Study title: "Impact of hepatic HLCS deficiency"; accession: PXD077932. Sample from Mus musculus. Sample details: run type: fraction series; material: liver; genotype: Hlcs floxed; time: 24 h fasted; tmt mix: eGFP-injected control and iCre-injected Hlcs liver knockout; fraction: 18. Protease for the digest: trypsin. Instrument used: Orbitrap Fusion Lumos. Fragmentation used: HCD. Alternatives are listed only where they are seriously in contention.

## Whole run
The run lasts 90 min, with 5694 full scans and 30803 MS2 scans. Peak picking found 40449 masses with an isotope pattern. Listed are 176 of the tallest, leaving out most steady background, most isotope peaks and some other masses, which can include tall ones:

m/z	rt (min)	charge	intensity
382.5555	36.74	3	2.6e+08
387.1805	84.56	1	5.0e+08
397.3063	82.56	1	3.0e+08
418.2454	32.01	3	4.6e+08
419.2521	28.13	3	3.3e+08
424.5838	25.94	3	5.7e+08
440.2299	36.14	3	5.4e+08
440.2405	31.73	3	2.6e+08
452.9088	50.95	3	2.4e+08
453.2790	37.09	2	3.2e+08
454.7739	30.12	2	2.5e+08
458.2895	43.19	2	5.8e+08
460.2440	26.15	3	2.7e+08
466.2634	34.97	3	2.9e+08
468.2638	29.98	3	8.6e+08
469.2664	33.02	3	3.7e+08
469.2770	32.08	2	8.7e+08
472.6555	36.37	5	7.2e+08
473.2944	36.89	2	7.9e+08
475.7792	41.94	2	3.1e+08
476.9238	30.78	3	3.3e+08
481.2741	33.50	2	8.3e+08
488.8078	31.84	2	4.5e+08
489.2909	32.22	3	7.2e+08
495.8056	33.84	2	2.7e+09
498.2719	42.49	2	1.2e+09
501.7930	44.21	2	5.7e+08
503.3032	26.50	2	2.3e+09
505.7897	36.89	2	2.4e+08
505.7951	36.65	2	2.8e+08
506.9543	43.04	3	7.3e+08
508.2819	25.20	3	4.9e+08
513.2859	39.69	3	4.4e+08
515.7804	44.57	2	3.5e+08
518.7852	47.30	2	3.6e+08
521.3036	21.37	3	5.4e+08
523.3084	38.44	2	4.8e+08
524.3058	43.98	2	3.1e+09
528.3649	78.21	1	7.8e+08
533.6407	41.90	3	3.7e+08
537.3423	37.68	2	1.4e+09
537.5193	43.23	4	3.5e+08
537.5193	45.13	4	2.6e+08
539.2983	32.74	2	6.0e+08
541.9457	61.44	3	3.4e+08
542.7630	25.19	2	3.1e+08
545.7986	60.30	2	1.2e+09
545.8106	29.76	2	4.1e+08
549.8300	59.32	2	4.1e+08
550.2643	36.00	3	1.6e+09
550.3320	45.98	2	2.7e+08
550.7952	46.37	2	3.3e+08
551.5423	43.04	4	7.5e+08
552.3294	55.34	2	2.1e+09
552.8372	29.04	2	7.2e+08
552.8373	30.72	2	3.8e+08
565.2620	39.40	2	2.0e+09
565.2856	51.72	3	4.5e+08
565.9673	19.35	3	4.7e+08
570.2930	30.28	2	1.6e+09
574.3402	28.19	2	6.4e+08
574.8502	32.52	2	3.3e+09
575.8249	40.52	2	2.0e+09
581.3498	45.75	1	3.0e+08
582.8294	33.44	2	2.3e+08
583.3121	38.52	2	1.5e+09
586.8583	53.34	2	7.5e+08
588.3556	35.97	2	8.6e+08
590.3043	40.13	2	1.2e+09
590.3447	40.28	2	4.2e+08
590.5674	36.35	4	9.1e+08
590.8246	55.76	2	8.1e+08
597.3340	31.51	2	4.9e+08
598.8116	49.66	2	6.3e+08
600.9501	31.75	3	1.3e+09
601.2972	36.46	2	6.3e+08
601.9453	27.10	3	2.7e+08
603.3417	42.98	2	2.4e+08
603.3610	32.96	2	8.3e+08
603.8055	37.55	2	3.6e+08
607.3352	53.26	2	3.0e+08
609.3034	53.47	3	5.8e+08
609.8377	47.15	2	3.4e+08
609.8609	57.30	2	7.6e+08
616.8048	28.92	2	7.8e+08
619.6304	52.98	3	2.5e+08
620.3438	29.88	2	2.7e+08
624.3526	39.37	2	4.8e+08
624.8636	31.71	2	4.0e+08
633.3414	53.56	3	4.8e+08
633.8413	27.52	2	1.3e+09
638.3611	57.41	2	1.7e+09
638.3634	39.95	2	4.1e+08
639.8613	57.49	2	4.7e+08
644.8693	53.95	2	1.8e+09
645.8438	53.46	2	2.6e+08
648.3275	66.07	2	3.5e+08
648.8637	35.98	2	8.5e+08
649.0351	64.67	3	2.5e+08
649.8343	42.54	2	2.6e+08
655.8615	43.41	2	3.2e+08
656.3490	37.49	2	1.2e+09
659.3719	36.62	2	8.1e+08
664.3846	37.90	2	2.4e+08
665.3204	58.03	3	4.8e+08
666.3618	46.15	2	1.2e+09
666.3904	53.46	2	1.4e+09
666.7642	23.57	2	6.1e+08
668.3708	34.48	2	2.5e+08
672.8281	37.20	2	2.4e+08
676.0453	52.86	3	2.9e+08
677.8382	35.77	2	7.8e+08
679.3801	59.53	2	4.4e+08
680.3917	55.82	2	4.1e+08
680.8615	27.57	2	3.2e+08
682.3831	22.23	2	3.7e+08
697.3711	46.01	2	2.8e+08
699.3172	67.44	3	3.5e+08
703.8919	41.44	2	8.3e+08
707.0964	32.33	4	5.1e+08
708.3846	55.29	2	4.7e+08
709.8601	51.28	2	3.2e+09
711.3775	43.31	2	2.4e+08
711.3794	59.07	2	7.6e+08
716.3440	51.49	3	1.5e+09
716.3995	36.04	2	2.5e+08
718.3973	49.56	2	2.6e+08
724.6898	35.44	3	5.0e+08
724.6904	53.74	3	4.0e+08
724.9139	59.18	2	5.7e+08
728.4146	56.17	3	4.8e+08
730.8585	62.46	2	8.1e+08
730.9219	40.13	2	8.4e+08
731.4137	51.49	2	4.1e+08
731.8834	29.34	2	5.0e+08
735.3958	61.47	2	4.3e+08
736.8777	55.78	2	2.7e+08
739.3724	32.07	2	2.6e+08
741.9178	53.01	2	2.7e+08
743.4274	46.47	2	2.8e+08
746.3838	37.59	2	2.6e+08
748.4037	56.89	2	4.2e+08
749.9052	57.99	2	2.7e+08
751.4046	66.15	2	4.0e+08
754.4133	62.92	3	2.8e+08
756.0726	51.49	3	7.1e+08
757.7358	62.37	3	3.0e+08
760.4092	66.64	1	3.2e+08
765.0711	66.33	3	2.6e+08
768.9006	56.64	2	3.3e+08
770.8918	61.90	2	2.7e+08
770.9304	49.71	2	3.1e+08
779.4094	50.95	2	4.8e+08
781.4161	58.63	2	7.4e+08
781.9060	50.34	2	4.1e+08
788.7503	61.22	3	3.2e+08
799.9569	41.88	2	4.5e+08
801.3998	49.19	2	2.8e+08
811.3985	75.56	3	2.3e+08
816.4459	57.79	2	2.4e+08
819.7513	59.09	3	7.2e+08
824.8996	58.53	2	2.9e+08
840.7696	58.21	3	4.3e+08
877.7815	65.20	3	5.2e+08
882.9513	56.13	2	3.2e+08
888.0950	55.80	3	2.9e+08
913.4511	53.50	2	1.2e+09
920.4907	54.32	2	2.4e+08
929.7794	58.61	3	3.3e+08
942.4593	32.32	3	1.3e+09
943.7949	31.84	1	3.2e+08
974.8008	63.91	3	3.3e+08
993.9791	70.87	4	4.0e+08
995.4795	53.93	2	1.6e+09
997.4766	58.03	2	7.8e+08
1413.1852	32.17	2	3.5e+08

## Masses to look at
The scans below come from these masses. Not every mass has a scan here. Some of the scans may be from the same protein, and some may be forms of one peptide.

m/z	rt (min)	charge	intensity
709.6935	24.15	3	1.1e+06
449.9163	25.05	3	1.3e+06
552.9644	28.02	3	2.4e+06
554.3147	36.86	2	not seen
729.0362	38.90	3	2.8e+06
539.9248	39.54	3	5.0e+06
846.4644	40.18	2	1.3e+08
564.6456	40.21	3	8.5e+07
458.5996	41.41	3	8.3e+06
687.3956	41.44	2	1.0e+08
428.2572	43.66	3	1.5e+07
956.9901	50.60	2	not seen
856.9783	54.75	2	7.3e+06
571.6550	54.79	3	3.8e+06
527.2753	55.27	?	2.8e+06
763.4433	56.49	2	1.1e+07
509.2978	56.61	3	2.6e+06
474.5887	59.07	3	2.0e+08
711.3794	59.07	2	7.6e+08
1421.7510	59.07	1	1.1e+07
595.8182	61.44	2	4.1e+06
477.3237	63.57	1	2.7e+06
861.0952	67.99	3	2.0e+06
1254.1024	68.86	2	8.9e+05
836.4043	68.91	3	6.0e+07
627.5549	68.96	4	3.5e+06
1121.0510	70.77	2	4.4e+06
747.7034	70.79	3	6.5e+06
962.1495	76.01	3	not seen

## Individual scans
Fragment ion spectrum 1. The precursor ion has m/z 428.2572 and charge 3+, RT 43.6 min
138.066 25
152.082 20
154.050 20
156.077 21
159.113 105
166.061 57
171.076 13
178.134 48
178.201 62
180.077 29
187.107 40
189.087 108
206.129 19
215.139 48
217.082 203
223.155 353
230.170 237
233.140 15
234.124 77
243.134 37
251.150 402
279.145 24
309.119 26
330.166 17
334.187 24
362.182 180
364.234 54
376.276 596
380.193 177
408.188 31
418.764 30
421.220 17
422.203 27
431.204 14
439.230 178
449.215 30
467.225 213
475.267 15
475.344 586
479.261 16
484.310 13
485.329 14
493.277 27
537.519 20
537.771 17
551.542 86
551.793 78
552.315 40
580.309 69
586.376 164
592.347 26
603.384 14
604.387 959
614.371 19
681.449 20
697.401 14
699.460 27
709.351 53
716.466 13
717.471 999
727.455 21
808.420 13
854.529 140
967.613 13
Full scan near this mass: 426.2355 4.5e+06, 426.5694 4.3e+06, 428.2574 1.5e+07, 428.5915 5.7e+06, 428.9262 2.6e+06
Candidate: VSELHLEVK[+229.1629]
Match probability: 99%
Source protein: Protein kinase C and casein kinase substrate in neurons protein 2 (Pacsin2, Q9WVE8)
Marked peaks:
m/z 159.113: a2
m/z 187.107: b2
m/z 189.087: SE-CO internal
m/z 215.139: EL-CO internal
m/z 217.082: SE internal
m/z 223.155: LH-CO internal
m/z 230.170: cleaved tag
m/z 243.134: EL internal
m/z 251.150: LH internal
m/z 330.166: SEL internal
m/z 362.182: ELH-H2O internal
m/z 364.234: LHL internal
m/z 376.276: y1
m/z 380.193: ELH internal
m/z 418.764: y5-H2O++
m/z 467.225: SELH internal
m/z 475.344: y2
m/z 479.261: HLEV internal
m/z 484.310: y6++
m/z 493.277: ELHL internal
m/z 586.376: y3-H2O
m/z 592.347: y8++
m/z 604.387: y3
m/z 699.460: y4-H2O
m/z 717.471: y4
m/z 808.420: b7
m/z 854.529: y5
m/z 967.613: y6

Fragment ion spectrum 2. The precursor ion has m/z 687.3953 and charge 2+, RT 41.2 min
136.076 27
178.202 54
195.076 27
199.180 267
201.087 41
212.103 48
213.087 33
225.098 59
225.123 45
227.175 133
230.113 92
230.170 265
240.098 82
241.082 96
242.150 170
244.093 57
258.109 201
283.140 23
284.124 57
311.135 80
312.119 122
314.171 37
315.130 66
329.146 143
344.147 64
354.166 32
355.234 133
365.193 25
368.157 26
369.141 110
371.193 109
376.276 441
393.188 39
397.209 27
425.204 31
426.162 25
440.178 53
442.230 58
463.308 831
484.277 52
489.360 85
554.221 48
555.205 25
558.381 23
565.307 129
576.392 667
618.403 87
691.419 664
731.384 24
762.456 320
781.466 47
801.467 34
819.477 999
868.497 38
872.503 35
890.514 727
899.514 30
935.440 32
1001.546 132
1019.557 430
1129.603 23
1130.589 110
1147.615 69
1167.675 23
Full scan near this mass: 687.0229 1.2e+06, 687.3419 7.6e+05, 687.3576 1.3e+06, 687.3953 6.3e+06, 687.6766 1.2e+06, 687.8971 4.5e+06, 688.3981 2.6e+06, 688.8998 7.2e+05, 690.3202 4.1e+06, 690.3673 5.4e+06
Candidate: ILQEAGADISK[+229.1629]
Match probability: 99%
Source protein: N-acetyltaurine hydrolase (Pter, Q60866)
Marked peaks:
m/z 199.180: a2
m/z 201.087: EA internal
m/z 227.175: b2
m/z 230.113: QE-CO internal
m/z 230.170: cleaved tag
m/z 240.098: QE-H2O internal
m/z 242.150: LQ internal
m/z 244.093: GAD internal
m/z 258.109: QE internal
m/z 311.135: QEA-H2O internal
m/z 315.130: AGAD internal
m/z 329.146: QEA internal
m/z 355.234: b3
m/z 371.193: LQE internal
m/z 376.276: y1
m/z 442.230: LQEA internal
m/z 463.308: y2
m/z 484.277: b4
m/z 558.381: y3-H2O
m/z 565.307: y9-H2O++
m/z 576.392: y3
m/z 691.419: y4
m/z 762.456: y5
m/z 801.467: y6-H2O
m/z 819.477: y6
m/z 872.503: y7-H2O
m/z 890.514: y7
m/z 1001.546: y8-H2O
m/z 1019.557: y8
m/z 1129.603: y9-H2O
m/z 1130.589: y9-NH3
m/z 1147.615: y9

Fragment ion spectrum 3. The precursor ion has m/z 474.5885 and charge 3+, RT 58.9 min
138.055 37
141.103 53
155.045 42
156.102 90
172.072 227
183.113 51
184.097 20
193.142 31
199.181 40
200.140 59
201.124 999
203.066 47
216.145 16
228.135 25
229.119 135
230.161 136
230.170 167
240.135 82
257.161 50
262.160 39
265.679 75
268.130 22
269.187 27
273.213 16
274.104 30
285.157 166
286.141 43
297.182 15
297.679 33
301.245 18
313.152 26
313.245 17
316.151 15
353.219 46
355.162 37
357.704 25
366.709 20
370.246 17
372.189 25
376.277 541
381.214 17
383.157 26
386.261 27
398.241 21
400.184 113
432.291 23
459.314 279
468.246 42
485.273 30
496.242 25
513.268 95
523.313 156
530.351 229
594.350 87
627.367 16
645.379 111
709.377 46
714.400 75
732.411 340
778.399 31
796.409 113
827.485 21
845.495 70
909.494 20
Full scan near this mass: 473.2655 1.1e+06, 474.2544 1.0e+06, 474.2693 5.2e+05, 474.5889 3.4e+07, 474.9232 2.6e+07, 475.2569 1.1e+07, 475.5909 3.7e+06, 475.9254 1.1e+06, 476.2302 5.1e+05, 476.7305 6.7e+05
Candidate: DIGNIISDAM[+15.9949]K[+229.1629]
Match probability: 99%
Source protein: 60 kDa heat shock protein, mitochondrial (Hspd1, P63038)
Marked peaks:
m/z 172.072: GN internal
m/z 200.140: NI-CO internal
m/z 201.124: a2
m/z 203.066: SD internal
m/z 228.135: NI internal
m/z 229.119: b2
m/z 230.161: y2-CH4SO++
m/z 230.170: cleaved tag
m/z 262.160: y2++
m/z 265.679: y3-CH4SO++
m/z 268.130: b3-H2O
m/z 274.104: SDA internal
m/z 285.157: IGN internal
m/z 286.141: b3
m/z 297.679: y3++
m/z 316.151: ISD internal
m/z 372.189: a4
m/z 376.277: y1
m/z 383.157: b4-NH3
m/z 398.241: IGNI internal
m/z 400.184: b4
m/z 459.314: y2-CH4SO
m/z 485.273: a5
m/z 496.242: b5-NH3
m/z 513.268: b5
m/z 523.313: y2
m/z 530.351: y3-CH4SO
m/z 594.350: y3
m/z 645.379: y4-CH4SO
m/z 709.377: y4
m/z 732.411: y5-CH4SO
m/z 778.399: y5-H2O
m/z 796.409: y5
m/z 845.495: y6-CH4SO
m/z 909.494: y6

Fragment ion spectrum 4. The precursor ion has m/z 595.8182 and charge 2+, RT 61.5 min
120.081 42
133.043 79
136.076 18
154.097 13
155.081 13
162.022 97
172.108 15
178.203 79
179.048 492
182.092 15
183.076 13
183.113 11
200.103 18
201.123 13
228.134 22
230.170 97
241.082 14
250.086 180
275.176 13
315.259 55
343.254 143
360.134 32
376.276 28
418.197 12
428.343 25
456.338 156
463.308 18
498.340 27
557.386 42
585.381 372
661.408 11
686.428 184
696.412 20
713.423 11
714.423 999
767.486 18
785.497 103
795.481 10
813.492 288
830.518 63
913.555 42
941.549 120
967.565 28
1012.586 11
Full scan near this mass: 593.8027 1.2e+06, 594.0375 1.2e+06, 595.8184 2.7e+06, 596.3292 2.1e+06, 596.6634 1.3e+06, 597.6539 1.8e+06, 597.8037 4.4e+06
Candidate: [+229.1629]-LLEEVQAC[+57.0215]
Match probability: 99%
Source protein: (3R)-3-hydroxyacyl-CoA dehydrogenase (Hsd17b8, P50171)
Marked peaks:
m/z 133.043: C(cam) immonium
m/z 172.108: QA-CO internal
m/z 179.048: y1
m/z 200.103: QA internal
m/z 228.134: VQ internal
m/z 230.170: cleaved tag
m/z 250.086: y2
m/z 315.259: a1
m/z 343.254: b1
m/z 360.134: y3-H2O
m/z 428.343: a2
m/z 456.338: b2
m/z 557.386: a3
m/z 585.381: b3
m/z 686.428: a4
m/z 696.412: b4-H2O
m/z 714.423: b4
m/z 785.497: a5
m/z 795.481: b5-H2O
m/z 813.492: b5
m/z 913.555: a6
m/z 941.549: b6
m/z 1012.586: b7

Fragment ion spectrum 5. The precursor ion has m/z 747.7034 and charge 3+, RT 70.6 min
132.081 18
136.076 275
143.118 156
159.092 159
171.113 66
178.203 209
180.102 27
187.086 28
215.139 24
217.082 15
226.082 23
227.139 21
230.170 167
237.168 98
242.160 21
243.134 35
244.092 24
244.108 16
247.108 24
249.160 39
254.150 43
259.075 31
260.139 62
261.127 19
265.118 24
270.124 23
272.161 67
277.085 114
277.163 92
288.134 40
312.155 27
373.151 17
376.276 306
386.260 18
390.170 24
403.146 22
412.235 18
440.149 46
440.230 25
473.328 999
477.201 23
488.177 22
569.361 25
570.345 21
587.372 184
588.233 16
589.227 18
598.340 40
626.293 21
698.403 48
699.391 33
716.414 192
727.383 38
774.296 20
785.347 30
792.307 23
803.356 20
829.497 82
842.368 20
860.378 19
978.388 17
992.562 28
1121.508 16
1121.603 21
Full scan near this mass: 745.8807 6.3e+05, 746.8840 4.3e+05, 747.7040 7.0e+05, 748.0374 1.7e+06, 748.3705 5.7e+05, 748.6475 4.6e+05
Candidate: GITWGEDTLM[+15.9949]EYLENPK[+229.1629]
Match probability: 99%
Source protein: Cytochrome c, somatic (Cycs, P62897)
Marked peaks:
m/z 136.076: Y immonium
m/z 143.118: a2
m/z 159.092: W immonium
m/z 171.113: b2
m/z 215.139: IT internal
m/z 217.082: DT internal
m/z 226.082: EN-H2O internal
m/z 230.170: cleaved tag
m/z 237.168: y2++
m/z 243.134: LE internal
m/z 244.092: EN internal
m/z 244.108: WG internal
m/z 254.150: b3-H2O
m/z 259.075: M[+15.9949]E-H2O internal
m/z 260.139: TW-CO internal
m/z 261.127: LM[+15.9949] internal
m/z 270.124: TW-H2O internal
m/z 272.161: b3
m/z 277.085: M[+15.9949]E internal
m/z 288.134: TW internal
m/z 373.151: WGE internal
m/z 376.276: y1
m/z 390.170: LM[+15.9949]E internal
m/z 403.146: GEDT internal
m/z 440.149: M[+15.9949]EY internal
m/z 440.230: b4-H2O
m/z 473.328: y2
m/z 477.201: DTLM[+15.9949] internal
m/z 488.177: WGED internal
m/z 569.361: y3-H2O
m/z 570.345: y3-NH3
m/z 587.372: y3
m/z 626.293: b6-H2O
m/z 698.403: y4-H2O
m/z 699.391: y4-NH3
m/z 716.414: y4
m/z 829.497: y5
m/z 842.368: b8-H2O
m/z 860.378: b8
m/z 992.562: y6
m/z 1121.603: y7

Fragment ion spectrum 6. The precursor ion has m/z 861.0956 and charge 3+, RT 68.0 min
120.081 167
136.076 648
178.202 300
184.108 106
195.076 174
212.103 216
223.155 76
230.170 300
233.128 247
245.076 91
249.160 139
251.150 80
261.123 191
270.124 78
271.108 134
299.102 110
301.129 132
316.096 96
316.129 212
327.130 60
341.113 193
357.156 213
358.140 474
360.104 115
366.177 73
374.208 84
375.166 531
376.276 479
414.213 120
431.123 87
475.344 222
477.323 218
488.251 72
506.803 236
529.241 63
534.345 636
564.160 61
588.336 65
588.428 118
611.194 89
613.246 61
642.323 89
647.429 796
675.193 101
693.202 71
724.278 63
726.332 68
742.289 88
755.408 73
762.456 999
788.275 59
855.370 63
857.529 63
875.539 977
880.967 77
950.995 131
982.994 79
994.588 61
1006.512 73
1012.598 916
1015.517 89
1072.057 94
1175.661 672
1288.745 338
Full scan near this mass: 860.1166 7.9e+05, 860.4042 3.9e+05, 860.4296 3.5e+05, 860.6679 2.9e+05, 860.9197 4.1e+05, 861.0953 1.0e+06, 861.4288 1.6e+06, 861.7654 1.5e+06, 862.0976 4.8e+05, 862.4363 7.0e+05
Candidate: NPYLEGM[+15.9949]DEDILYHLDLGTK[+229.1629]
Match probability: 99%
Source protein: Uridine phosphorylase 2 (Upp2, Q8CGR7)
Marked peaks:
m/z 136.076: Y immonium
m/z 184.108: a2
m/z 195.076: b2-NH3
m/z 212.103: b2
m/z 223.155: HL-CO internal
m/z 230.170: cleaved tag
m/z 233.128: PY-CO internal
m/z 245.076: DE internal
m/z 251.150: HL internal
m/z 261.123: PY internal
m/z 301.129: YH internal
m/z 357.156: b3-H2O
m/z 358.140: b3-NH3
m/z 360.104: DED internal
m/z 366.177: HLD internal
m/z 374.208: PYL internal
m/z 375.166: b3
m/z 376.276: y1
m/z 414.213: LYH internal
m/z 477.323: y2
m/z 488.251: b4
m/z 506.803: y7++
m/z 529.241: YHLD internal
m/z 534.345: y3
m/z 588.336: y8++
m/z 647.429: y4
m/z 762.456: y5
m/z 857.529: y6-H2O
m/z 875.539: y6
m/z 880.967: y13++
m/z 950.995: y15-CH4SO++
m/z 982.994: y15++
m/z 994.588: y7-H2O
m/z 1012.598: y7
m/z 1175.661: y8
m/z 1288.745: y9

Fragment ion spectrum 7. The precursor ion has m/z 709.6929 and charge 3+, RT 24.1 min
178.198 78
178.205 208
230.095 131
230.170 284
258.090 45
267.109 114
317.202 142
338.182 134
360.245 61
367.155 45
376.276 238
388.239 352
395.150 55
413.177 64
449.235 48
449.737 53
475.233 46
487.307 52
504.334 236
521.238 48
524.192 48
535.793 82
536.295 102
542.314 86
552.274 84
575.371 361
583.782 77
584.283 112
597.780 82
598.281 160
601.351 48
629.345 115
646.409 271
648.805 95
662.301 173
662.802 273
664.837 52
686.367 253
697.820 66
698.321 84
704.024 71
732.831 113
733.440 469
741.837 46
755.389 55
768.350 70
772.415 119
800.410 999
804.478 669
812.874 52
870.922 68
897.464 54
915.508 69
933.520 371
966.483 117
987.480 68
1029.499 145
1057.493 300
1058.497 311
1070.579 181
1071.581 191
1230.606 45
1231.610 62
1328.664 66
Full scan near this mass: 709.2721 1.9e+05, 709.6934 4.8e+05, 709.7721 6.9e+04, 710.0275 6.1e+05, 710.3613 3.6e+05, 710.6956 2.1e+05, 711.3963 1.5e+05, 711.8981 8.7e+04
Candidate: [+229.1629]-SAPGSGNPC[+57.0215]HEASAAQK[+229.1629]
Match probability: 99%
Source protein: Dermcidin (DCD, P81605, Homo sapiens), a common contaminant
Marked peaks:
m/z 230.095: PC[+57.0215]-CO internal
m/z 230.170: cleaved tag
m/z 258.090: PC[+57.0215] internal
m/z 267.109: HE internal
m/z 317.202: b1
m/z 360.245: a2
m/z 376.276: y1
m/z 388.239: b2
m/z 395.150: PC[+57.0215]H internal
m/z 413.177: PGSGN internal
m/z 487.307: y2-NH3
m/z 504.334: y2
m/z 524.192: PC[+57.0215]HE internal
m/z 535.793: y8++
m/z 536.295: y8++ isotope
m/z 542.314: b4
m/z 575.371: y3
m/z 597.780: b10++
m/z 601.351: a5
m/z 629.345: b5
m/z 646.409: y4
m/z 662.301: b11++
m/z 662.802: b11++ isotope
m/z 686.367: b6
m/z 697.820: b12++
m/z 698.321: b12++ isotope
m/z 704.024: prec-NH3+++
m/z 733.440: y5
m/z 772.415: a7
m/z 800.410: b7
m/z 804.478: y6
m/z 897.464: b8
m/z 915.508: y7-H2O
m/z 933.520: y7
m/z 1029.499: a9
m/z 1057.493: b9
m/z 1058.497: b9 isotope
m/z 1070.579: y8
m/z 1071.581: y8 isotope
m/z 1230.606: y9
m/z 1231.610: y9 isotope

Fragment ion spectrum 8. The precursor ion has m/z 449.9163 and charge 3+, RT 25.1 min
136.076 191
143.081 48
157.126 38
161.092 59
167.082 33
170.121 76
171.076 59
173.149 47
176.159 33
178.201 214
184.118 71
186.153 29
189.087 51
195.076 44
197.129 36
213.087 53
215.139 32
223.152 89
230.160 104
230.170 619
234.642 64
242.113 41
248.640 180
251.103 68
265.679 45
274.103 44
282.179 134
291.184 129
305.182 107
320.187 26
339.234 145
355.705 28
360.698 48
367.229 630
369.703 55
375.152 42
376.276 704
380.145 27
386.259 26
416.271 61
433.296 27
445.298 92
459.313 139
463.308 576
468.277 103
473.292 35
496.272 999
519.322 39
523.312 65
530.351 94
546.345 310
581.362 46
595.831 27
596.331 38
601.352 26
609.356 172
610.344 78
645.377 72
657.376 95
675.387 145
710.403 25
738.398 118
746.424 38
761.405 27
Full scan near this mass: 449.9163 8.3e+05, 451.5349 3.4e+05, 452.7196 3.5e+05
Candidate: [+229.1629]-HELEM[+15.9949]SK[+229.1629]
Match probability: 99%
Source protein: Receptor-type tyrosine-protein phosphatase C (Ptprc, P06800)
Marked peaks:
m/z 184.118: b1++
m/z 223.152: y2-H2O++
m/z 230.170: cleaved tag
m/z 248.640: b2++
m/z 305.182: b3++
m/z 339.234: a1
m/z 360.698: b4-H2O++
m/z 367.229: b1
m/z 369.703: b4++
m/z 376.276: y1
m/z 445.298: y2-H2O
m/z 463.308: y2
m/z 468.277: a2
m/z 496.272: b2
m/z 546.345: y3-CH4SO
m/z 581.362: a3
m/z 609.356: b3
m/z 610.344: y3
m/z 675.387: y4-CH4SO
m/z 710.403: a4
m/z 738.398: b4

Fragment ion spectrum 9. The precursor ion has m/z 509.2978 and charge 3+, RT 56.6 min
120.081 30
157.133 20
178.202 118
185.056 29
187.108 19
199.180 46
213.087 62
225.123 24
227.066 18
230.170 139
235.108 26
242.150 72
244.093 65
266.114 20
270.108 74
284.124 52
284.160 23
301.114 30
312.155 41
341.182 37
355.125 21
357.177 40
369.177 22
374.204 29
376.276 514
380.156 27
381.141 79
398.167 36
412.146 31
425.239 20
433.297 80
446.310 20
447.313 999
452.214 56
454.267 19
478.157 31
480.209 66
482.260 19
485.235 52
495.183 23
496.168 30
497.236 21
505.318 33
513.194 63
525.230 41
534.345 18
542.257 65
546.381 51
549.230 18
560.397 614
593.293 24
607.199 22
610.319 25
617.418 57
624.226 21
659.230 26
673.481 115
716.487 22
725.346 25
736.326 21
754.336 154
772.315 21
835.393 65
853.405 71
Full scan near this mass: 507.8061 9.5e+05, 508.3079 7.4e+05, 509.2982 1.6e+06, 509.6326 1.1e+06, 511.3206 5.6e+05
Candidate: LQDQGPDVLLAK[+229.1629]
Match probability: 99%
Source protein: Inter alpha-trypsin inhibitor, heavy chain 4 (Itih4, A6X935)
Marked peaks:
m/z 213.087: PD internal
m/z 225.123: b2-NH3
m/z 230.170: cleaved tag
m/z 242.150: b2
m/z 244.093: QD internal
m/z 270.108: GPD internal
m/z 301.114: DQG internal
m/z 312.155: PDV internal
m/z 357.177: b3
m/z 369.177: GPDV internal
m/z 376.276: y1
m/z 398.167: DQGP internal
m/z 425.239: PDVL internal
m/z 447.313: y2
m/z 485.235: b4
m/z 525.230: b5-NH3
m/z 542.257: b5
m/z 560.397: y3
m/z 673.481: y4
m/z 736.326: b7-H2O
m/z 754.336: b7
m/z 835.393: b8-H2O
m/z 853.405: b8

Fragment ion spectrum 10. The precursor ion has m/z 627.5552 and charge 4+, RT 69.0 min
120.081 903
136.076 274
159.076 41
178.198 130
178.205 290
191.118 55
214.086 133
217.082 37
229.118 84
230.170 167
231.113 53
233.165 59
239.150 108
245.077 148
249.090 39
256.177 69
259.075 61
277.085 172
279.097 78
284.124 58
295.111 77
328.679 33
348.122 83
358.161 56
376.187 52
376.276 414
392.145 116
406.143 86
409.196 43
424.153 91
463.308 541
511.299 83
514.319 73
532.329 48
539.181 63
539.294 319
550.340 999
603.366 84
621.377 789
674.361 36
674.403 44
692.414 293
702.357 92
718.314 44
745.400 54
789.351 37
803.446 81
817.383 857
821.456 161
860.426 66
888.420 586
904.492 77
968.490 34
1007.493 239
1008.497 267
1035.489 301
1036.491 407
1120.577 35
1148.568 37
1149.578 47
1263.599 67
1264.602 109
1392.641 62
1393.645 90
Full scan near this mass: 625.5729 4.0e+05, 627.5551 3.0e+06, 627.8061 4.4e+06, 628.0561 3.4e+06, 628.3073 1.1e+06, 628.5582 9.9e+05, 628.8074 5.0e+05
Candidate: VRGPEYDAFLDEFM[+15.9949]EAASSK[+229.1629]
Match probability: 99%
Source protein: NADP-dependent malic enzyme (Me1, P06801)
Marked peaks:
m/z 120.081: b2-NH3++
m/z 136.076: Y immonium
m/z 159.076: AS internal
m/z 217.082: DE-CO internal
m/z 229.118: LD internal
m/z 230.170: cleaved tag
m/z 239.150: b2-NH3
m/z 245.077: DE internal
m/z 249.090: M[+15.9949]E-CO internal
m/z 256.177: b2
m/z 259.075: M[+15.9949]E-H2O internal
m/z 277.085: M[+15.9949]E internal
m/z 279.097: YD internal
m/z 284.124: GPE internal
m/z 295.111: FM[+15.9949] internal
m/z 348.122: M[+15.9949]EA internal
m/z 358.161: LDE internal
m/z 376.187: FLD internal
m/z 376.276: y1
m/z 392.145: DEF internal
m/z 406.143: EFM[+15.9949]-H2O internal
m/z 409.196: b7++
m/z 424.153: EFM[+15.9949] internal
m/z 463.308: y2
m/z 511.299: a5
m/z 532.329: y3-H2O
m/z 539.181: DEFM[+15.9949] internal
m/z 539.294: b5
m/z 550.340: y3
m/z 603.366: y4-H2O
m/z 621.377: y4
m/z 674.361: a6
m/z 674.403: y5-H2O
m/z 692.414: y5
m/z 702.357: b6
m/z 803.446: y6-H2O
m/z 817.383: b7
m/z 821.456: y6
m/z 860.426: a8
m/z 888.420: b8
m/z 904.492: y7-CH4SO
m/z 968.490: y7
m/z 1007.493: a9
m/z 1008.497: a9 isotope
m/z 1035.489: b9
m/z 1120.577: a10
m/z 1148.568: b10
m/z 1149.578: b10 isotope
m/z 1263.599: b11
m/z 1392.641: b12
m/z 1393.645: b12 isotope

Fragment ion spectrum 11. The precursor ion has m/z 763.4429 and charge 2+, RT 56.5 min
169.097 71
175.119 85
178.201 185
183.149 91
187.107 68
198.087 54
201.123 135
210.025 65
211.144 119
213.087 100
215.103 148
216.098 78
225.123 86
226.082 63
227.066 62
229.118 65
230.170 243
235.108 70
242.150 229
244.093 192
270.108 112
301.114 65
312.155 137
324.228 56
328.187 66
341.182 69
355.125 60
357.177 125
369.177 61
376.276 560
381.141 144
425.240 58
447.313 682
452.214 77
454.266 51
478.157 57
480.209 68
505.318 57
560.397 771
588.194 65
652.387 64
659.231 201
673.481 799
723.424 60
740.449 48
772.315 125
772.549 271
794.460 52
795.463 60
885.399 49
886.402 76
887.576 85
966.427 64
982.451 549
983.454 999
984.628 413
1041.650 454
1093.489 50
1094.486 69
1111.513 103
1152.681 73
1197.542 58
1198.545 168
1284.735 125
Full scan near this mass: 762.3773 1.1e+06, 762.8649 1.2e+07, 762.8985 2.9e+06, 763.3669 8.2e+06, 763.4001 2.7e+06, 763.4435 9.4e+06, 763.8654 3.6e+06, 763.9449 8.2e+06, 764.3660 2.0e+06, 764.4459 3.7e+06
The same neutral mass as scan 9, at another charge and at about the same time. Shared peaks include scan 9's b2, b3, y1, y2, y3 and y4.
Candidate: LQDQGPDVLLAK[+229.1629]
Match probability: 99%
Source protein: Inter alpha-trypsin inhibitor, heavy chain 4 (Itih4, A6X935)
Marked peaks:
m/z 187.107: DV-CO internal
m/z 213.087: PD internal
m/z 215.103: DV internal
m/z 216.098: QD-CO internal
m/z 225.123: b2-NH3
m/z 230.170: cleaved tag
m/z 242.150: b2
m/z 244.093: QD internal
m/z 270.108: GPD internal
m/z 301.114: DQG internal
m/z 312.155: PDV internal
m/z 328.187: DVL internal
m/z 357.177: b3
m/z 369.177: GPDV internal
m/z 376.276: y1
m/z 425.240: PDVL internal
m/z 447.313: y2
m/z 560.397: y3
m/z 673.481: y4
m/z 772.549: y5
m/z 887.576: y6
m/z 984.628: y7
m/z 1041.650: y8
m/z 1152.681: y9-NH3
m/z 1284.735: y10

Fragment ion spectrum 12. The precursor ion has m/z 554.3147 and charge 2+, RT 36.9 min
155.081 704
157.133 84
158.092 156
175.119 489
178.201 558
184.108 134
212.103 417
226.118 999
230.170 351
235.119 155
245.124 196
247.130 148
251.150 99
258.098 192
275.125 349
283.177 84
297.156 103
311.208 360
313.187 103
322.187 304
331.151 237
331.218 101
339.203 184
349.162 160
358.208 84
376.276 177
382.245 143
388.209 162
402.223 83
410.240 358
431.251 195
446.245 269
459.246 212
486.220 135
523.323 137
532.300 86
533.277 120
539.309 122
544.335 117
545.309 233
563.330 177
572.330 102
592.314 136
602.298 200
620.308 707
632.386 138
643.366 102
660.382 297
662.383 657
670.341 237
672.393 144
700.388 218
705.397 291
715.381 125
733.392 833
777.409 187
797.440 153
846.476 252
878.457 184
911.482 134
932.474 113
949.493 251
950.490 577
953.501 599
Candidate: [+229.1629]-TDSSLLSR
Match probability: 99%
Source protein: Cytochrome P450 2C70 (Cyp2c70, Q91W64)
Marked peaks:
m/z 158.092: y1-NH3
m/z 175.119: y1
m/z 230.170: cleaved tag
m/z 245.124: y2-NH3
m/z 331.218: b1
m/z 358.208: y3-NH3
m/z 446.245: b2
m/z 533.277: b3
m/z 545.309: prec-H2O++
m/z 592.314: a4
m/z 602.298: b4-H2O
m/z 620.308: b4
m/z 662.383: y6
m/z 705.397: a5
m/z 715.381: b5-H2O
m/z 733.392: b5
m/z 777.409: y7
m/z 846.476: b6

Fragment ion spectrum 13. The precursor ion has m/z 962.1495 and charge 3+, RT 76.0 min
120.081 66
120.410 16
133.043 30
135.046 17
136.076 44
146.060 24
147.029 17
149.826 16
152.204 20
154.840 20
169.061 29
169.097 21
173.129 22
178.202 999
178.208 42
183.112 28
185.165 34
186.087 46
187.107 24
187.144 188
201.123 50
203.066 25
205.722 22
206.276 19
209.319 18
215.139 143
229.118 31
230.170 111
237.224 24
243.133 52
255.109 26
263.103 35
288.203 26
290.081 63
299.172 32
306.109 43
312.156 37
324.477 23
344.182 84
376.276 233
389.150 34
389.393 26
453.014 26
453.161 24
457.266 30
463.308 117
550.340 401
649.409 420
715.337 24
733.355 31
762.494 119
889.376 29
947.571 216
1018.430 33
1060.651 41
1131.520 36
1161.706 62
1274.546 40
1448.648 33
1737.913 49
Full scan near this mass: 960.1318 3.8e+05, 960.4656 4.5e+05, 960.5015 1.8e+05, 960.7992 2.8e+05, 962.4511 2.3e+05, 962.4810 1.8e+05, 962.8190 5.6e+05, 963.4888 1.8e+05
Candidate: TIELSDDDFLGEC[+57.0215]EVTLGQIVSSK[+229.1629]
Match probability: 99%
Source protein: Copine-3 (Cpne3, Q8BT60)
Marked peaks:
m/z 120.081: F immonium
m/z 133.043: C(cam) immonium
m/z 169.097: VS-H2O internal
m/z 173.129: LS-CO internal
m/z 183.112: LS-H2O internal
m/z 186.087: GQ internal
m/z 187.107: VS internal
m/z 187.144: a2
m/z 201.123: LS internal
m/z 203.066: SD internal
m/z 215.139: b2
m/z 229.118: EV internal
m/z 230.170: cleaved tag
m/z 243.133: IE internal
m/z 263.103: DF internal
m/z 290.081: EC[+57.0215] internal
m/z 299.172: LGQ internal
m/z 344.182: b3
m/z 376.276: y1
m/z 389.150: C[+57.0215]EV internal
m/z 457.266: b4
m/z 463.308: y2
m/z 550.340: y3
m/z 649.409: y4
m/z 762.494: y5
m/z 889.376: b8
m/z 947.571: y7
m/z 1018.430: b9-H2O
m/z 1060.651: y8
m/z 1131.520: b10-H2O
m/z 1161.706: y9

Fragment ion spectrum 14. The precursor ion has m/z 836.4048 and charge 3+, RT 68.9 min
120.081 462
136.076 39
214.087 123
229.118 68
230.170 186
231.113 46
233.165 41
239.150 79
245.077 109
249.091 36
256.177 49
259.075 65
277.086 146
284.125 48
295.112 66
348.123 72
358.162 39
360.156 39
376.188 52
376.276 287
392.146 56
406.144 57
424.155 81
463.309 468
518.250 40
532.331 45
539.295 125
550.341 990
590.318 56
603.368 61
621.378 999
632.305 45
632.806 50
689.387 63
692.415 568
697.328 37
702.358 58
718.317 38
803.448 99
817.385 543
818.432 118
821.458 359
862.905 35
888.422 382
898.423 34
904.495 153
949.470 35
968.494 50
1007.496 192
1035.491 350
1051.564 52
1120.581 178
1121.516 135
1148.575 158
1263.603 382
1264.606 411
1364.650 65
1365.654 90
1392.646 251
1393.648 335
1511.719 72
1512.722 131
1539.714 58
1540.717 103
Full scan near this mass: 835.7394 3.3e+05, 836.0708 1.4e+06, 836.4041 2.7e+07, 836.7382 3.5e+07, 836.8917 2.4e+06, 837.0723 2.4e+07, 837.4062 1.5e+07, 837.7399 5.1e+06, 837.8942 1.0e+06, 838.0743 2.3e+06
Same neutral mass as scan 10, in a different charge state and at about the same time. The peaks in common include that scan's b12, y1, y2, y3, y4, y5, y6 and y7.
Candidate: VRGPEYDAFLDEFM[+15.9949]EAASSK[+229.1629]
Match probability: 99%
Source protein: NADP-dependent malic enzyme (Me1, P06801)
Marked peaks:
m/z 120.081: b2-NH3++
m/z 136.076: Y immonium
m/z 229.118: LD internal
m/z 230.170: cleaved tag
m/z 239.150: b2-NH3
m/z 245.077: DE internal
m/z 249.091: M[+15.9949]E-CO internal
m/z 256.177: b2
m/z 259.075: M[+15.9949]E-H2O internal
m/z 277.086: M[+15.9949]E internal
m/z 284.125: GPE internal
m/z 295.112: FM[+15.9949] internal
m/z 348.123: M[+15.9949]EA internal
m/z 358.162: LDE internal
m/z 376.188: FLD internal
m/z 376.276: y1
m/z 392.146: DEF internal
m/z 406.144: EFM[+15.9949]-H2O internal
m/z 424.155: EFM[+15.9949] internal
m/z 463.309: y2
m/z 518.250: b9++
m/z 532.331: y3-H2O
m/z 539.295: b5
m/z 550.341: y3
m/z 603.368: y4-H2O
m/z 621.378: y4
m/z 632.305: b11++
m/z 632.806: b11++ isotope
m/z 692.415: y5
m/z 702.358: b6
m/z 803.448: y6-H2O
m/z 817.385: b7
m/z 821.458: y6
m/z 888.422: b8
m/z 904.495: y7-CH4SO
m/z 968.494: y7
m/z 1007.496: a9
m/z 1035.491: b9
m/z 1051.564: y8-CH4SO
m/z 1120.581: a10
m/z 1148.575: b10
m/z 1263.603: b11
m/z 1264.606: b11 isotope
m/z 1364.650: a12
m/z 1365.654: a12 isotope
m/z 1392.646: b12
m/z 1393.648: b12 isotope
m/z 1511.719: a13
m/z 1512.722: a13 isotope
m/z 1539.714: b13
m/z 1540.717: b13 isotope

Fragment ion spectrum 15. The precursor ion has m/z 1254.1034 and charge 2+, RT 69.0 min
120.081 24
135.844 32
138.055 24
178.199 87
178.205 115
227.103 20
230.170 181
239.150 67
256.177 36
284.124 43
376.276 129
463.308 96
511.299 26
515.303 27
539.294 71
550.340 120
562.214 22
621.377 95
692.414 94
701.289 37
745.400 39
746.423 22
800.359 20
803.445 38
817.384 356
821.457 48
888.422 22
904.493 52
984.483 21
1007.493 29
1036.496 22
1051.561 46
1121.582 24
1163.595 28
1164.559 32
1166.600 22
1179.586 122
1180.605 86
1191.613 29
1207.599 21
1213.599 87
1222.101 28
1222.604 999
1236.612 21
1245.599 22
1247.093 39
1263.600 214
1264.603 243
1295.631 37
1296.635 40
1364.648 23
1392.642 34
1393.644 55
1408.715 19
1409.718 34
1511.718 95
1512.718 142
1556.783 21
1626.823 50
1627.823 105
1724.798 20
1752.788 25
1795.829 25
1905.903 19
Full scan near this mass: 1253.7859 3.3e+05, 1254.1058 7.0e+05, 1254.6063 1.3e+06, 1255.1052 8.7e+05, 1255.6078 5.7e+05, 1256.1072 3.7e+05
The same neutral mass as scan 14, in a different charge state and at about the same time. Shared peaks include scan 14's b11, b12, y1, y2, y3, y4, y5 and y6.
Candidate: VRGPEYDAFLDEFM[+15.9949]EAASSK[+229.1629]
Match probability: 99%
Source protein: NADP-dependent malic enzyme (Me1, P06801)
Marked peaks:
m/z 120.081: F immonium
m/z 230.170: cleaved tag
m/z 239.150: b2-NH3
m/z 256.177: b2
m/z 284.124: GPE internal
m/z 376.276: y1
m/z 463.308: y2
m/z 511.299: a5
m/z 539.294: b5
m/z 550.340: y3
m/z 621.377: y4
m/z 692.414: y5
m/z 800.359: b7-NH3
m/z 803.445: y6-H2O
m/z 817.384: b7
m/z 821.457: y6
m/z 888.422: b8
m/z 904.493: y7-CH4SO
m/z 1051.561: y8-CH4SO
m/z 1180.605: y9-CH4SO
m/z 1222.101: prec-CH4SO++
m/z 1245.599: prec-NH3++
m/z 1263.600: b11
m/z 1264.603: b11 isotope
m/z 1295.631: y10-CH4SO
m/z 1296.635: y10-CH4SO isotope
m/z 1364.648: a12
m/z 1392.642: b12
m/z 1393.644: b12 isotope
m/z 1408.715: y11-CH4SO
m/z 1626.823: y13-CH4SO

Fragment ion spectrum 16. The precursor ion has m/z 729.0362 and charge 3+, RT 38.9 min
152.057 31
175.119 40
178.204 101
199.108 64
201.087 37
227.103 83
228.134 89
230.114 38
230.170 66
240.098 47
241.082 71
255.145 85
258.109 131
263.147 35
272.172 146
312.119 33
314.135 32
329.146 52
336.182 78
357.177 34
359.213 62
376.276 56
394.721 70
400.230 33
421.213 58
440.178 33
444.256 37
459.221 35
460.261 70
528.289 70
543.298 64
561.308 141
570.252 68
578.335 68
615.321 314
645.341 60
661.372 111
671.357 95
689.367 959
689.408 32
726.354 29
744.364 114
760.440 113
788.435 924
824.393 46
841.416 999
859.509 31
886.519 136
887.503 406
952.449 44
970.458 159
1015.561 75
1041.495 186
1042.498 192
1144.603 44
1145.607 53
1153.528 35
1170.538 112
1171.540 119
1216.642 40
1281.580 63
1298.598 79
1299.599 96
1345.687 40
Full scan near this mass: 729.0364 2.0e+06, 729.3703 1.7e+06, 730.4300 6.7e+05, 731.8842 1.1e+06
Candidate: [+229.1629]-ETTQVVQEAEPESGAQPR
Match probability: 99%
Source protein: Protein PRRC2C (Prrc2c, Q3TLH4)
Marked peaks:
m/z 175.119: y1
m/z 199.108: EP-CO internal
m/z 201.087: EA internal
m/z 227.103: EP internal
m/z 228.134: QV internal
m/z 230.114: TQ internal
m/z 230.170: cleaved tag
m/z 240.098: QE-H2O internal
m/z 255.145: y2-NH3
m/z 258.109: QE internal
m/z 272.172: y2
m/z 314.135: PES internal
m/z 329.146: QEA internal
m/z 357.177: VQE internal
m/z 359.213: b1
m/z 400.230: y3
m/z 421.213: y8++
m/z 460.261: b2
m/z 528.289: y5
m/z 543.298: b3-H2O
m/z 561.308: b3
m/z 570.252: PESGAQ internal
m/z 615.321: y6
m/z 661.372: a4
m/z 671.357: b4-H2O
m/z 689.367: b4
m/z 726.354: y7-H2O
m/z 744.364: y7
m/z 760.440: a5
m/z 788.435: b5
m/z 824.393: y8-NH3
m/z 841.416: y8
m/z 859.509: a6
m/z 887.503: b6
m/z 952.449: y9-H2O
m/z 970.458: y9
m/z 1015.561: b7
m/z 1041.495: y10
m/z 1042.498: y10 isotope
m/z 1144.603: b8
m/z 1145.607: b8 isotope
m/z 1170.538: y11
m/z 1171.540: y11 isotope
m/z 1281.580: y12-NH3
m/z 1298.598: y12
m/z 1299.599: y12 isotope

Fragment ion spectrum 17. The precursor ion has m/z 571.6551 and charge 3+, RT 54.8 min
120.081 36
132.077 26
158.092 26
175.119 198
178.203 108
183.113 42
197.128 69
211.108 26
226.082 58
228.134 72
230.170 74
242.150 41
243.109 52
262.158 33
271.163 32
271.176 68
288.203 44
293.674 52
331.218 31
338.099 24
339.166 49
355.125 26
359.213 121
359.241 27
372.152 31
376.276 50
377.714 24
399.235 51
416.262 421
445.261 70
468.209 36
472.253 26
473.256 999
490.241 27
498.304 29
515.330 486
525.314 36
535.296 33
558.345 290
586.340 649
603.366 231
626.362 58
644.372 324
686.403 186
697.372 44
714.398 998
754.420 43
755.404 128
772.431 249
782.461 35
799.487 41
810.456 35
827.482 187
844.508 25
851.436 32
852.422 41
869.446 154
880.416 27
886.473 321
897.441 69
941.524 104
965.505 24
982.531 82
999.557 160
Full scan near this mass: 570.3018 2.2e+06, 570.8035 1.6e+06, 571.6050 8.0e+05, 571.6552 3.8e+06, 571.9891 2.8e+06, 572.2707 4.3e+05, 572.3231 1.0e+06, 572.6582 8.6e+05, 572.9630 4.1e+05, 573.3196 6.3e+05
Candidate: [+229.1629]-ENLQLNQEVGAIR
Match probability: 99%
Source protein: N-acetyltaurine hydrolase (Pter, Q60866)
Marked peaks:
m/z 158.092: y1-NH3
m/z 175.119: y1
m/z 228.134: NL internal
m/z 230.170: cleaved tag
m/z 242.150: LQ internal
m/z 243.109: NQ internal
m/z 271.176: y2-NH3
m/z 288.203: y2
m/z 331.218: a1
m/z 359.213: b1
m/z 359.241: y3
m/z 372.152: NQE internal
m/z 377.714: y7-H2O++
m/z 399.235: y4-NH3
m/z 416.262: y4
m/z 445.261: a2
m/z 473.256: b2
m/z 498.304: y5-NH3
m/z 515.330: y5
m/z 558.345: a3
m/z 586.340: b3
m/z 626.362: y6-H2O
m/z 644.372: y6
m/z 686.403: a4
m/z 697.372: b4-NH3
m/z 714.398: b4
m/z 754.420: y7-H2O
m/z 755.404: y7-NH3
m/z 772.431: y7
m/z 799.487: a5
m/z 810.456: b5-NH3
m/z 827.482: b5
m/z 869.446: y8-NH3
m/z 886.473: y8
m/z 941.524: b6
m/z 982.531: y9-NH3
m/z 999.557: y9

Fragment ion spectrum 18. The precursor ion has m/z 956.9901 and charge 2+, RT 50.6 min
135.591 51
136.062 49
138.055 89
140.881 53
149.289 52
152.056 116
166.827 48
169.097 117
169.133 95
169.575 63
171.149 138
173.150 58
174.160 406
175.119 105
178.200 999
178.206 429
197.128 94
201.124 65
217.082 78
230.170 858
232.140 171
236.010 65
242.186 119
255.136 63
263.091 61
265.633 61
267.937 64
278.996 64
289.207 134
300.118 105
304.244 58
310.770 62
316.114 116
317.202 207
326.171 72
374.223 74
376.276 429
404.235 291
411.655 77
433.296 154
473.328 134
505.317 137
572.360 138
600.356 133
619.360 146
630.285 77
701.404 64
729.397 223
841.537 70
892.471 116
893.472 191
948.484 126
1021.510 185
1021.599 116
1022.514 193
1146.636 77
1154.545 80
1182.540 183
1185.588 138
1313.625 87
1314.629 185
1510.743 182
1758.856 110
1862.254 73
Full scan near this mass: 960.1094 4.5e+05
Candidate: [+229.1629]-SSPVEYEC[+57.0215]INEK[+229.1629]
Match probability: 99%
Source protein: Copine-3 (Cpne3, Q8BT60)
Marked peaks:
m/z 230.170: cleaved tag
m/z 289.207: a1
m/z 317.202: b1
m/z 326.171: PVE internal
m/z 376.276: y1
m/z 404.235: b2
m/z 505.317: y2
m/z 572.360: a4
m/z 600.356: b4
m/z 619.360: y3
m/z 701.404: a5
m/z 729.397: b5
m/z 948.484: prec-NH3++
m/z 1021.510: b7
m/z 1022.514: b7 isotope
m/z 1313.625: y8

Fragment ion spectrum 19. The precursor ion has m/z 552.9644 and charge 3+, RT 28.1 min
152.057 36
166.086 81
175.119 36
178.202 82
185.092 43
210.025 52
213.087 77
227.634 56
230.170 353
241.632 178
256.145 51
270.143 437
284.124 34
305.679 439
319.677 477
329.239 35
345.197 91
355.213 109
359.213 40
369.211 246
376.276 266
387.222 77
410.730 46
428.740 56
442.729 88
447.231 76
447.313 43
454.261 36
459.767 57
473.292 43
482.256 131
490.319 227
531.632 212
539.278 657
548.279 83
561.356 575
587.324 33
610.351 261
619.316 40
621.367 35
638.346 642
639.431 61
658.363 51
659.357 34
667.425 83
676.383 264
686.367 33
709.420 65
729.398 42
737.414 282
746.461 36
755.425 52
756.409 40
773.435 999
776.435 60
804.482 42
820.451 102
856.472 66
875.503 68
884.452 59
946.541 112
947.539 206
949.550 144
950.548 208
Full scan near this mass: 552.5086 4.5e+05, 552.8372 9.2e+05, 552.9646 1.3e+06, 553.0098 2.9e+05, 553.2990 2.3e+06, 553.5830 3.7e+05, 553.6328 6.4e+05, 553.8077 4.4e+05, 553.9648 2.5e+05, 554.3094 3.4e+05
Candidate: [+229.1629]-N[+0.9840]HGVVM[+15.9949]PDANK[+229.1629]
Match probability: 99%
Source protein: Methylmalonate-semialdehyde/malonate-semialdehyde dehydrogenase [acylating], mitochondrial (Aldh6a1, Q9EQ20)
Marked peaks:
m/z 185.092: PD-CO internal
m/z 213.087: PD internal
m/z 230.170: cleaved tag
m/z 241.632: b2++
m/z 270.143: b3++
m/z 284.124: PDA internal
m/z 319.677: b4++
m/z 345.197: b1
m/z 369.211: b5++
m/z 376.276: y1
m/z 387.222: y5++
m/z 442.729: b6++
m/z 454.261: a2
m/z 473.292: y2-NH3
m/z 482.256: b2
m/z 490.319: y2
m/z 531.632: prec-CH4SO+++
m/z 539.278: b3
m/z 561.356: y3
m/z 610.351: a4
m/z 638.346: b4
m/z 659.357: y4-NH3
m/z 676.383: y4
m/z 709.420: a5
m/z 737.414: b5
m/z 755.425: y5-H2O
m/z 756.409: y5-NH3
m/z 773.435: y5
m/z 820.451: b6-CH4SO
m/z 856.472: y6-CH4SO
m/z 884.452: b6

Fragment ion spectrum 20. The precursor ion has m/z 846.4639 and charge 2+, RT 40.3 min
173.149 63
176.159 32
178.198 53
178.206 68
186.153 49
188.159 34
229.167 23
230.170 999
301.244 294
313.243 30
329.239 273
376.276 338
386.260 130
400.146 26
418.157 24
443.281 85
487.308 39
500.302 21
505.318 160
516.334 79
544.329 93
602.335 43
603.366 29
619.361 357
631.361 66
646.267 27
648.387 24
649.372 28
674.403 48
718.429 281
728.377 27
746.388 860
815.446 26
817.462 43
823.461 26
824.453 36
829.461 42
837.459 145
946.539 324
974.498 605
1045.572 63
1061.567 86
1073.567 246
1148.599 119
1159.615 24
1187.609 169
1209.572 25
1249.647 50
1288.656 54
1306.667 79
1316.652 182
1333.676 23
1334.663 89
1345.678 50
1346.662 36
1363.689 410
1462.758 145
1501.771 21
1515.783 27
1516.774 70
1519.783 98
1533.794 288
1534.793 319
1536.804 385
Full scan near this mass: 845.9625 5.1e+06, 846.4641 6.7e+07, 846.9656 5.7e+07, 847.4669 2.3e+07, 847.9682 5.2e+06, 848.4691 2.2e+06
Candidate: [+229.1629]-VGGTSDVEVNEK[+229.1629]
Match probability: 99%
Source protein: 60 kDa heat shock protein, mitochondrial (Hspd1, P63038)
Marked peaks:
m/z 230.170: cleaved tag
m/z 301.244: a1
m/z 329.239: b1
m/z 376.276: y1
m/z 386.260: b2
m/z 443.281: b3
m/z 487.308: y2-H2O
m/z 505.318: y2
m/z 516.334: a4
m/z 544.329: b4
m/z 602.335: y3-NH3
m/z 603.366: a5
m/z 619.361: y3
m/z 631.361: b5
m/z 718.429: y4
m/z 728.377: b6-H2O
m/z 746.388: b6
m/z 829.461: y5-H2O
m/z 837.459: prec-H2O++
m/z 946.539: y6
m/z 974.498: b8
m/z 1045.572: a9
m/z 1061.567: y7
m/z 1073.567: b9
m/z 1148.599: y8
m/z 1159.615: a10
m/z 1187.609: b10
m/z 1249.647: y9
m/z 1288.656: y10-H2O
m/z 1306.667: y10
m/z 1316.652: b11
m/z 1345.678: y11-H2O
m/z 1346.662: y11-NH3
m/z 1363.689: y11

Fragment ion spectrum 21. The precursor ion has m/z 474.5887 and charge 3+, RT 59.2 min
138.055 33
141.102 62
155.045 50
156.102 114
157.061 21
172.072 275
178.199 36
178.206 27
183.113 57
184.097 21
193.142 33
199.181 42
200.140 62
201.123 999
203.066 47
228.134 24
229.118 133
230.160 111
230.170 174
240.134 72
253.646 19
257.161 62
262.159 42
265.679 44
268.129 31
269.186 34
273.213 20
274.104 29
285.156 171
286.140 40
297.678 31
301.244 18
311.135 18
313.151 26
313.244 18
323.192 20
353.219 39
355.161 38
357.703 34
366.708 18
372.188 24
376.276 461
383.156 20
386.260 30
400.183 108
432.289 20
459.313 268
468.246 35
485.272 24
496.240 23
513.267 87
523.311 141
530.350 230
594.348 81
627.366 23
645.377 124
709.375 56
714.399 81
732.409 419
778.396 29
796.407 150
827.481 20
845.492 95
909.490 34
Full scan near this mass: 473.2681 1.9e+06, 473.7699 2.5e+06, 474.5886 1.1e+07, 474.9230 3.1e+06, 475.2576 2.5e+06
The same precursor as scan 3 and at about the same time. Shared peaks include that scan's y1, y2, y2++, y3, y3++, y4, y5 and y6.
Candidate: DIGNIISDAM[+15.9949]K[+229.1629]
Match probability: 99%
Source protein: 60 kDa heat shock protein, mitochondrial (Hspd1, P63038)
Marked peaks:
m/z 172.072: GN internal
m/z 200.140: NI-CO internal
m/z 201.123: a2
m/z 203.066: SD internal
m/z 228.134: NI internal
m/z 229.118: b2
m/z 230.160: y2-CH4SO++
m/z 230.170: cleaved tag
m/z 253.646: y2-NH3++
m/z 262.159: y2++
m/z 265.679: y3-CH4SO++
m/z 268.129: b3-H2O
m/z 274.104: SDA internal
m/z 285.156: IGN internal
m/z 286.140: b3
m/z 297.678: y3++
m/z 372.188: a4
m/z 376.276: y1
m/z 383.156: b4-NH3
m/z 400.183: b4
m/z 459.313: y2-CH4SO
m/z 485.272: a5
m/z 496.240: b5-NH3
m/z 513.267: b5
m/z 523.311: y2
m/z 530.350: y3-CH4SO
m/z 594.348: y3
m/z 645.377: y4-CH4SO
m/z 709.375: y4
m/z 732.409: y5-CH4SO
m/z 778.396: y5-H2O
m/z 796.407: y5
m/z 845.492: y6-CH4SO
m/z 909.490: y6

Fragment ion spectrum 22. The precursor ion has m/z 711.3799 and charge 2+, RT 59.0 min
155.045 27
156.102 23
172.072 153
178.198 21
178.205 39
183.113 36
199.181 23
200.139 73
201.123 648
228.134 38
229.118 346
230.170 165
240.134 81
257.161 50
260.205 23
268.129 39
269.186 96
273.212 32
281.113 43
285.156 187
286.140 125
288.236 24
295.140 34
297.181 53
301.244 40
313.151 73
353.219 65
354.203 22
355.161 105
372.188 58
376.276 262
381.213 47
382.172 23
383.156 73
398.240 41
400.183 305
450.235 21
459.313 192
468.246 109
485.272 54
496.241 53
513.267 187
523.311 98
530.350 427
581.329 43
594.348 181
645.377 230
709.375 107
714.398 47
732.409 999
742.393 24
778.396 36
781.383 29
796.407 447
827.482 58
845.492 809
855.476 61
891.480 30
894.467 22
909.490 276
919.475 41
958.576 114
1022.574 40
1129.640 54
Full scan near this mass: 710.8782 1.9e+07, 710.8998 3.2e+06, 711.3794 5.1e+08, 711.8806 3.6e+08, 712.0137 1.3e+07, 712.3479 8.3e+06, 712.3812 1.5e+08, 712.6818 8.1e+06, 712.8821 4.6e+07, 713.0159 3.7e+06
Same neutral mass as scan 21, in a different charge state and at about the same time. Recurring here: that scan's b4, b5, y1, y2, y3, y4, y5 and y6.
Candidate: DIGNIISDAM[+15.9949]K[+229.1629]
Match probability: 99%
Source protein: 60 kDa heat shock protein, mitochondrial (Hspd1, P63038)
Marked peaks:
m/z 201.123: a2
m/z 229.118: b2
m/z 230.170: cleaved tag
m/z 268.129: b3-H2O
m/z 285.156: IGN internal
m/z 286.140: b3
m/z 372.188: a4
m/z 376.276: y1
m/z 382.172: b4-H2O
m/z 383.156: b4-NH3
m/z 398.240: IGNI internal
m/z 400.183: b4
m/z 459.313: y2-CH4SO
m/z 485.272: a5
m/z 496.241: b5-NH3
m/z 513.267: b5
m/z 523.311: y2
m/z 530.350: y3-CH4SO
m/z 594.348: y3
m/z 645.377: y4-CH4SO
m/z 709.375: y4
m/z 732.409: y5-CH4SO
m/z 778.396: y5-H2O
m/z 796.407: y5
m/z 845.492: y6-CH4SO
m/z 891.480: y6-H2O
m/z 909.490: y6
m/z 958.576: y7-CH4SO
m/z 1022.574: y7
m/z 1129.640: y9-CH4SO

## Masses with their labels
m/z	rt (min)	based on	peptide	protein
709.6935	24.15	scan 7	[+229.1629]-SAPGSGNPC[+57.0215]HEASAAQK[+229.1629]	DCD of Homo sapiens, a contaminant
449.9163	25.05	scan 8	[+229.1629]-HELEM[+15.9949]SK[+229.1629]	Ptprc
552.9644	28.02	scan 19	[+229.1629]-N[+0.9840]HGVVM[+15.9949]PDANK[+229.1629]	Aldh6a1
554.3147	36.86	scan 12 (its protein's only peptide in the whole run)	[+229.1629]-TDSSLLSR	Cyp2c70 (rests on one peptide)
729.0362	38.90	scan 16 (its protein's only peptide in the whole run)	[+229.1629]-ETTQVVQEAEPESGAQPR	Prrc2c (rests on one peptide)
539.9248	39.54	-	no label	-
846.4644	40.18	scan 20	[+229.1629]-VGGTSDVEVNEK[+229.1629]	Hspd1
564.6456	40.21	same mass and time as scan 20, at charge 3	[+229.1629]-VGGTSDVEVNEK[+229.1629]	Hspd1
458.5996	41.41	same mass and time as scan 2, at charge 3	ILQEAGADISK[+229.1629]	Pter
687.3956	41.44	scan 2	ILQEAGADISK[+229.1629]	Pter
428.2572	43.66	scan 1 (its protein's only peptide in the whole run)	VSELHLEVK[+229.1629]	Pacsin2 (rests on one peptide)
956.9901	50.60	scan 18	[+229.1629]-SSPVEYEC[+57.0215]INEK[+229.1629]	Cpne3
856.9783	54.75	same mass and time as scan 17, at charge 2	[+229.1629]-ENLQLNQEVGAIR	Pter
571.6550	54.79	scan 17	[+229.1629]-ENLQLNQEVGAIR	Pter
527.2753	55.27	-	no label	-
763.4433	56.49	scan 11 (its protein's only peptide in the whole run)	LQDQGPDVLLAK[+229.1629]	Itih4 (rests on one peptide)
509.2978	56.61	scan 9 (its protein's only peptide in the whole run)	LQDQGPDVLLAK[+229.1629]	Itih4 (rests on one peptide)
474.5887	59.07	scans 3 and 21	DIGNIISDAM[+15.9949]K[+229.1629]	Hspd1
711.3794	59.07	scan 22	DIGNIISDAM[+15.9949]K[+229.1629]	Hspd1
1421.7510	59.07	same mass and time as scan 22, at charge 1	DIGNIISDAM[+15.9949]K[+229.1629]	Hspd1
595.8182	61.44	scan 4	[+229.1629]-LLEEVQAC[+57.0215]	Hsd17b8
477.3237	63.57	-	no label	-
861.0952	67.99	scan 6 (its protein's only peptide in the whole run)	NPYLEGM[+15.9949]DEDILYHLDLGTK[+229.1629]	Upp2 (rests on one peptide)
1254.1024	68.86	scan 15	VRGPEYDAFLDEFM[+15.9949]EAASSK[+229.1629]	Me1
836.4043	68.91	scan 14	VRGPEYDAFLDEFM[+15.9949]EAASSK[+229.1629]	Me1
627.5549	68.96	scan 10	VRGPEYDAFLDEFM[+15.9949]EAASSK[+229.1629]	Me1
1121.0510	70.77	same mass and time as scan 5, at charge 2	GITWGEDTLM[+15.9949]EYLENPK[+229.1629]	Cycs
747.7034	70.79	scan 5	GITWGEDTLM[+15.9949]EYLENPK[+229.1629]	Cycs
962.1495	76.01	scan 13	TIELSDDDFLGEC[+57.0215]EVTLGQIVSSK[+229.1629]	Cpne3

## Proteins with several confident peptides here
- Scans 2 and 17: 2 peptides of N-acetyltaurine hydrolase (Pter, Q60866). These scans cover residues 69-81 and 215-225 of its 349 residues.
- Scans 3, 20, 21 and 22: 2 peptides of 60 kDa heat shock protein, mitochondrial (Hspd1, P63038). These scans cover residues 181-191 and 406-417 of its 573 residues.
- Scans 13 and 18: 2 peptides of Copine-3 (Cpne3, Q8BT60). These scans cover residues 86-109 and 242-253 of its 533 residues.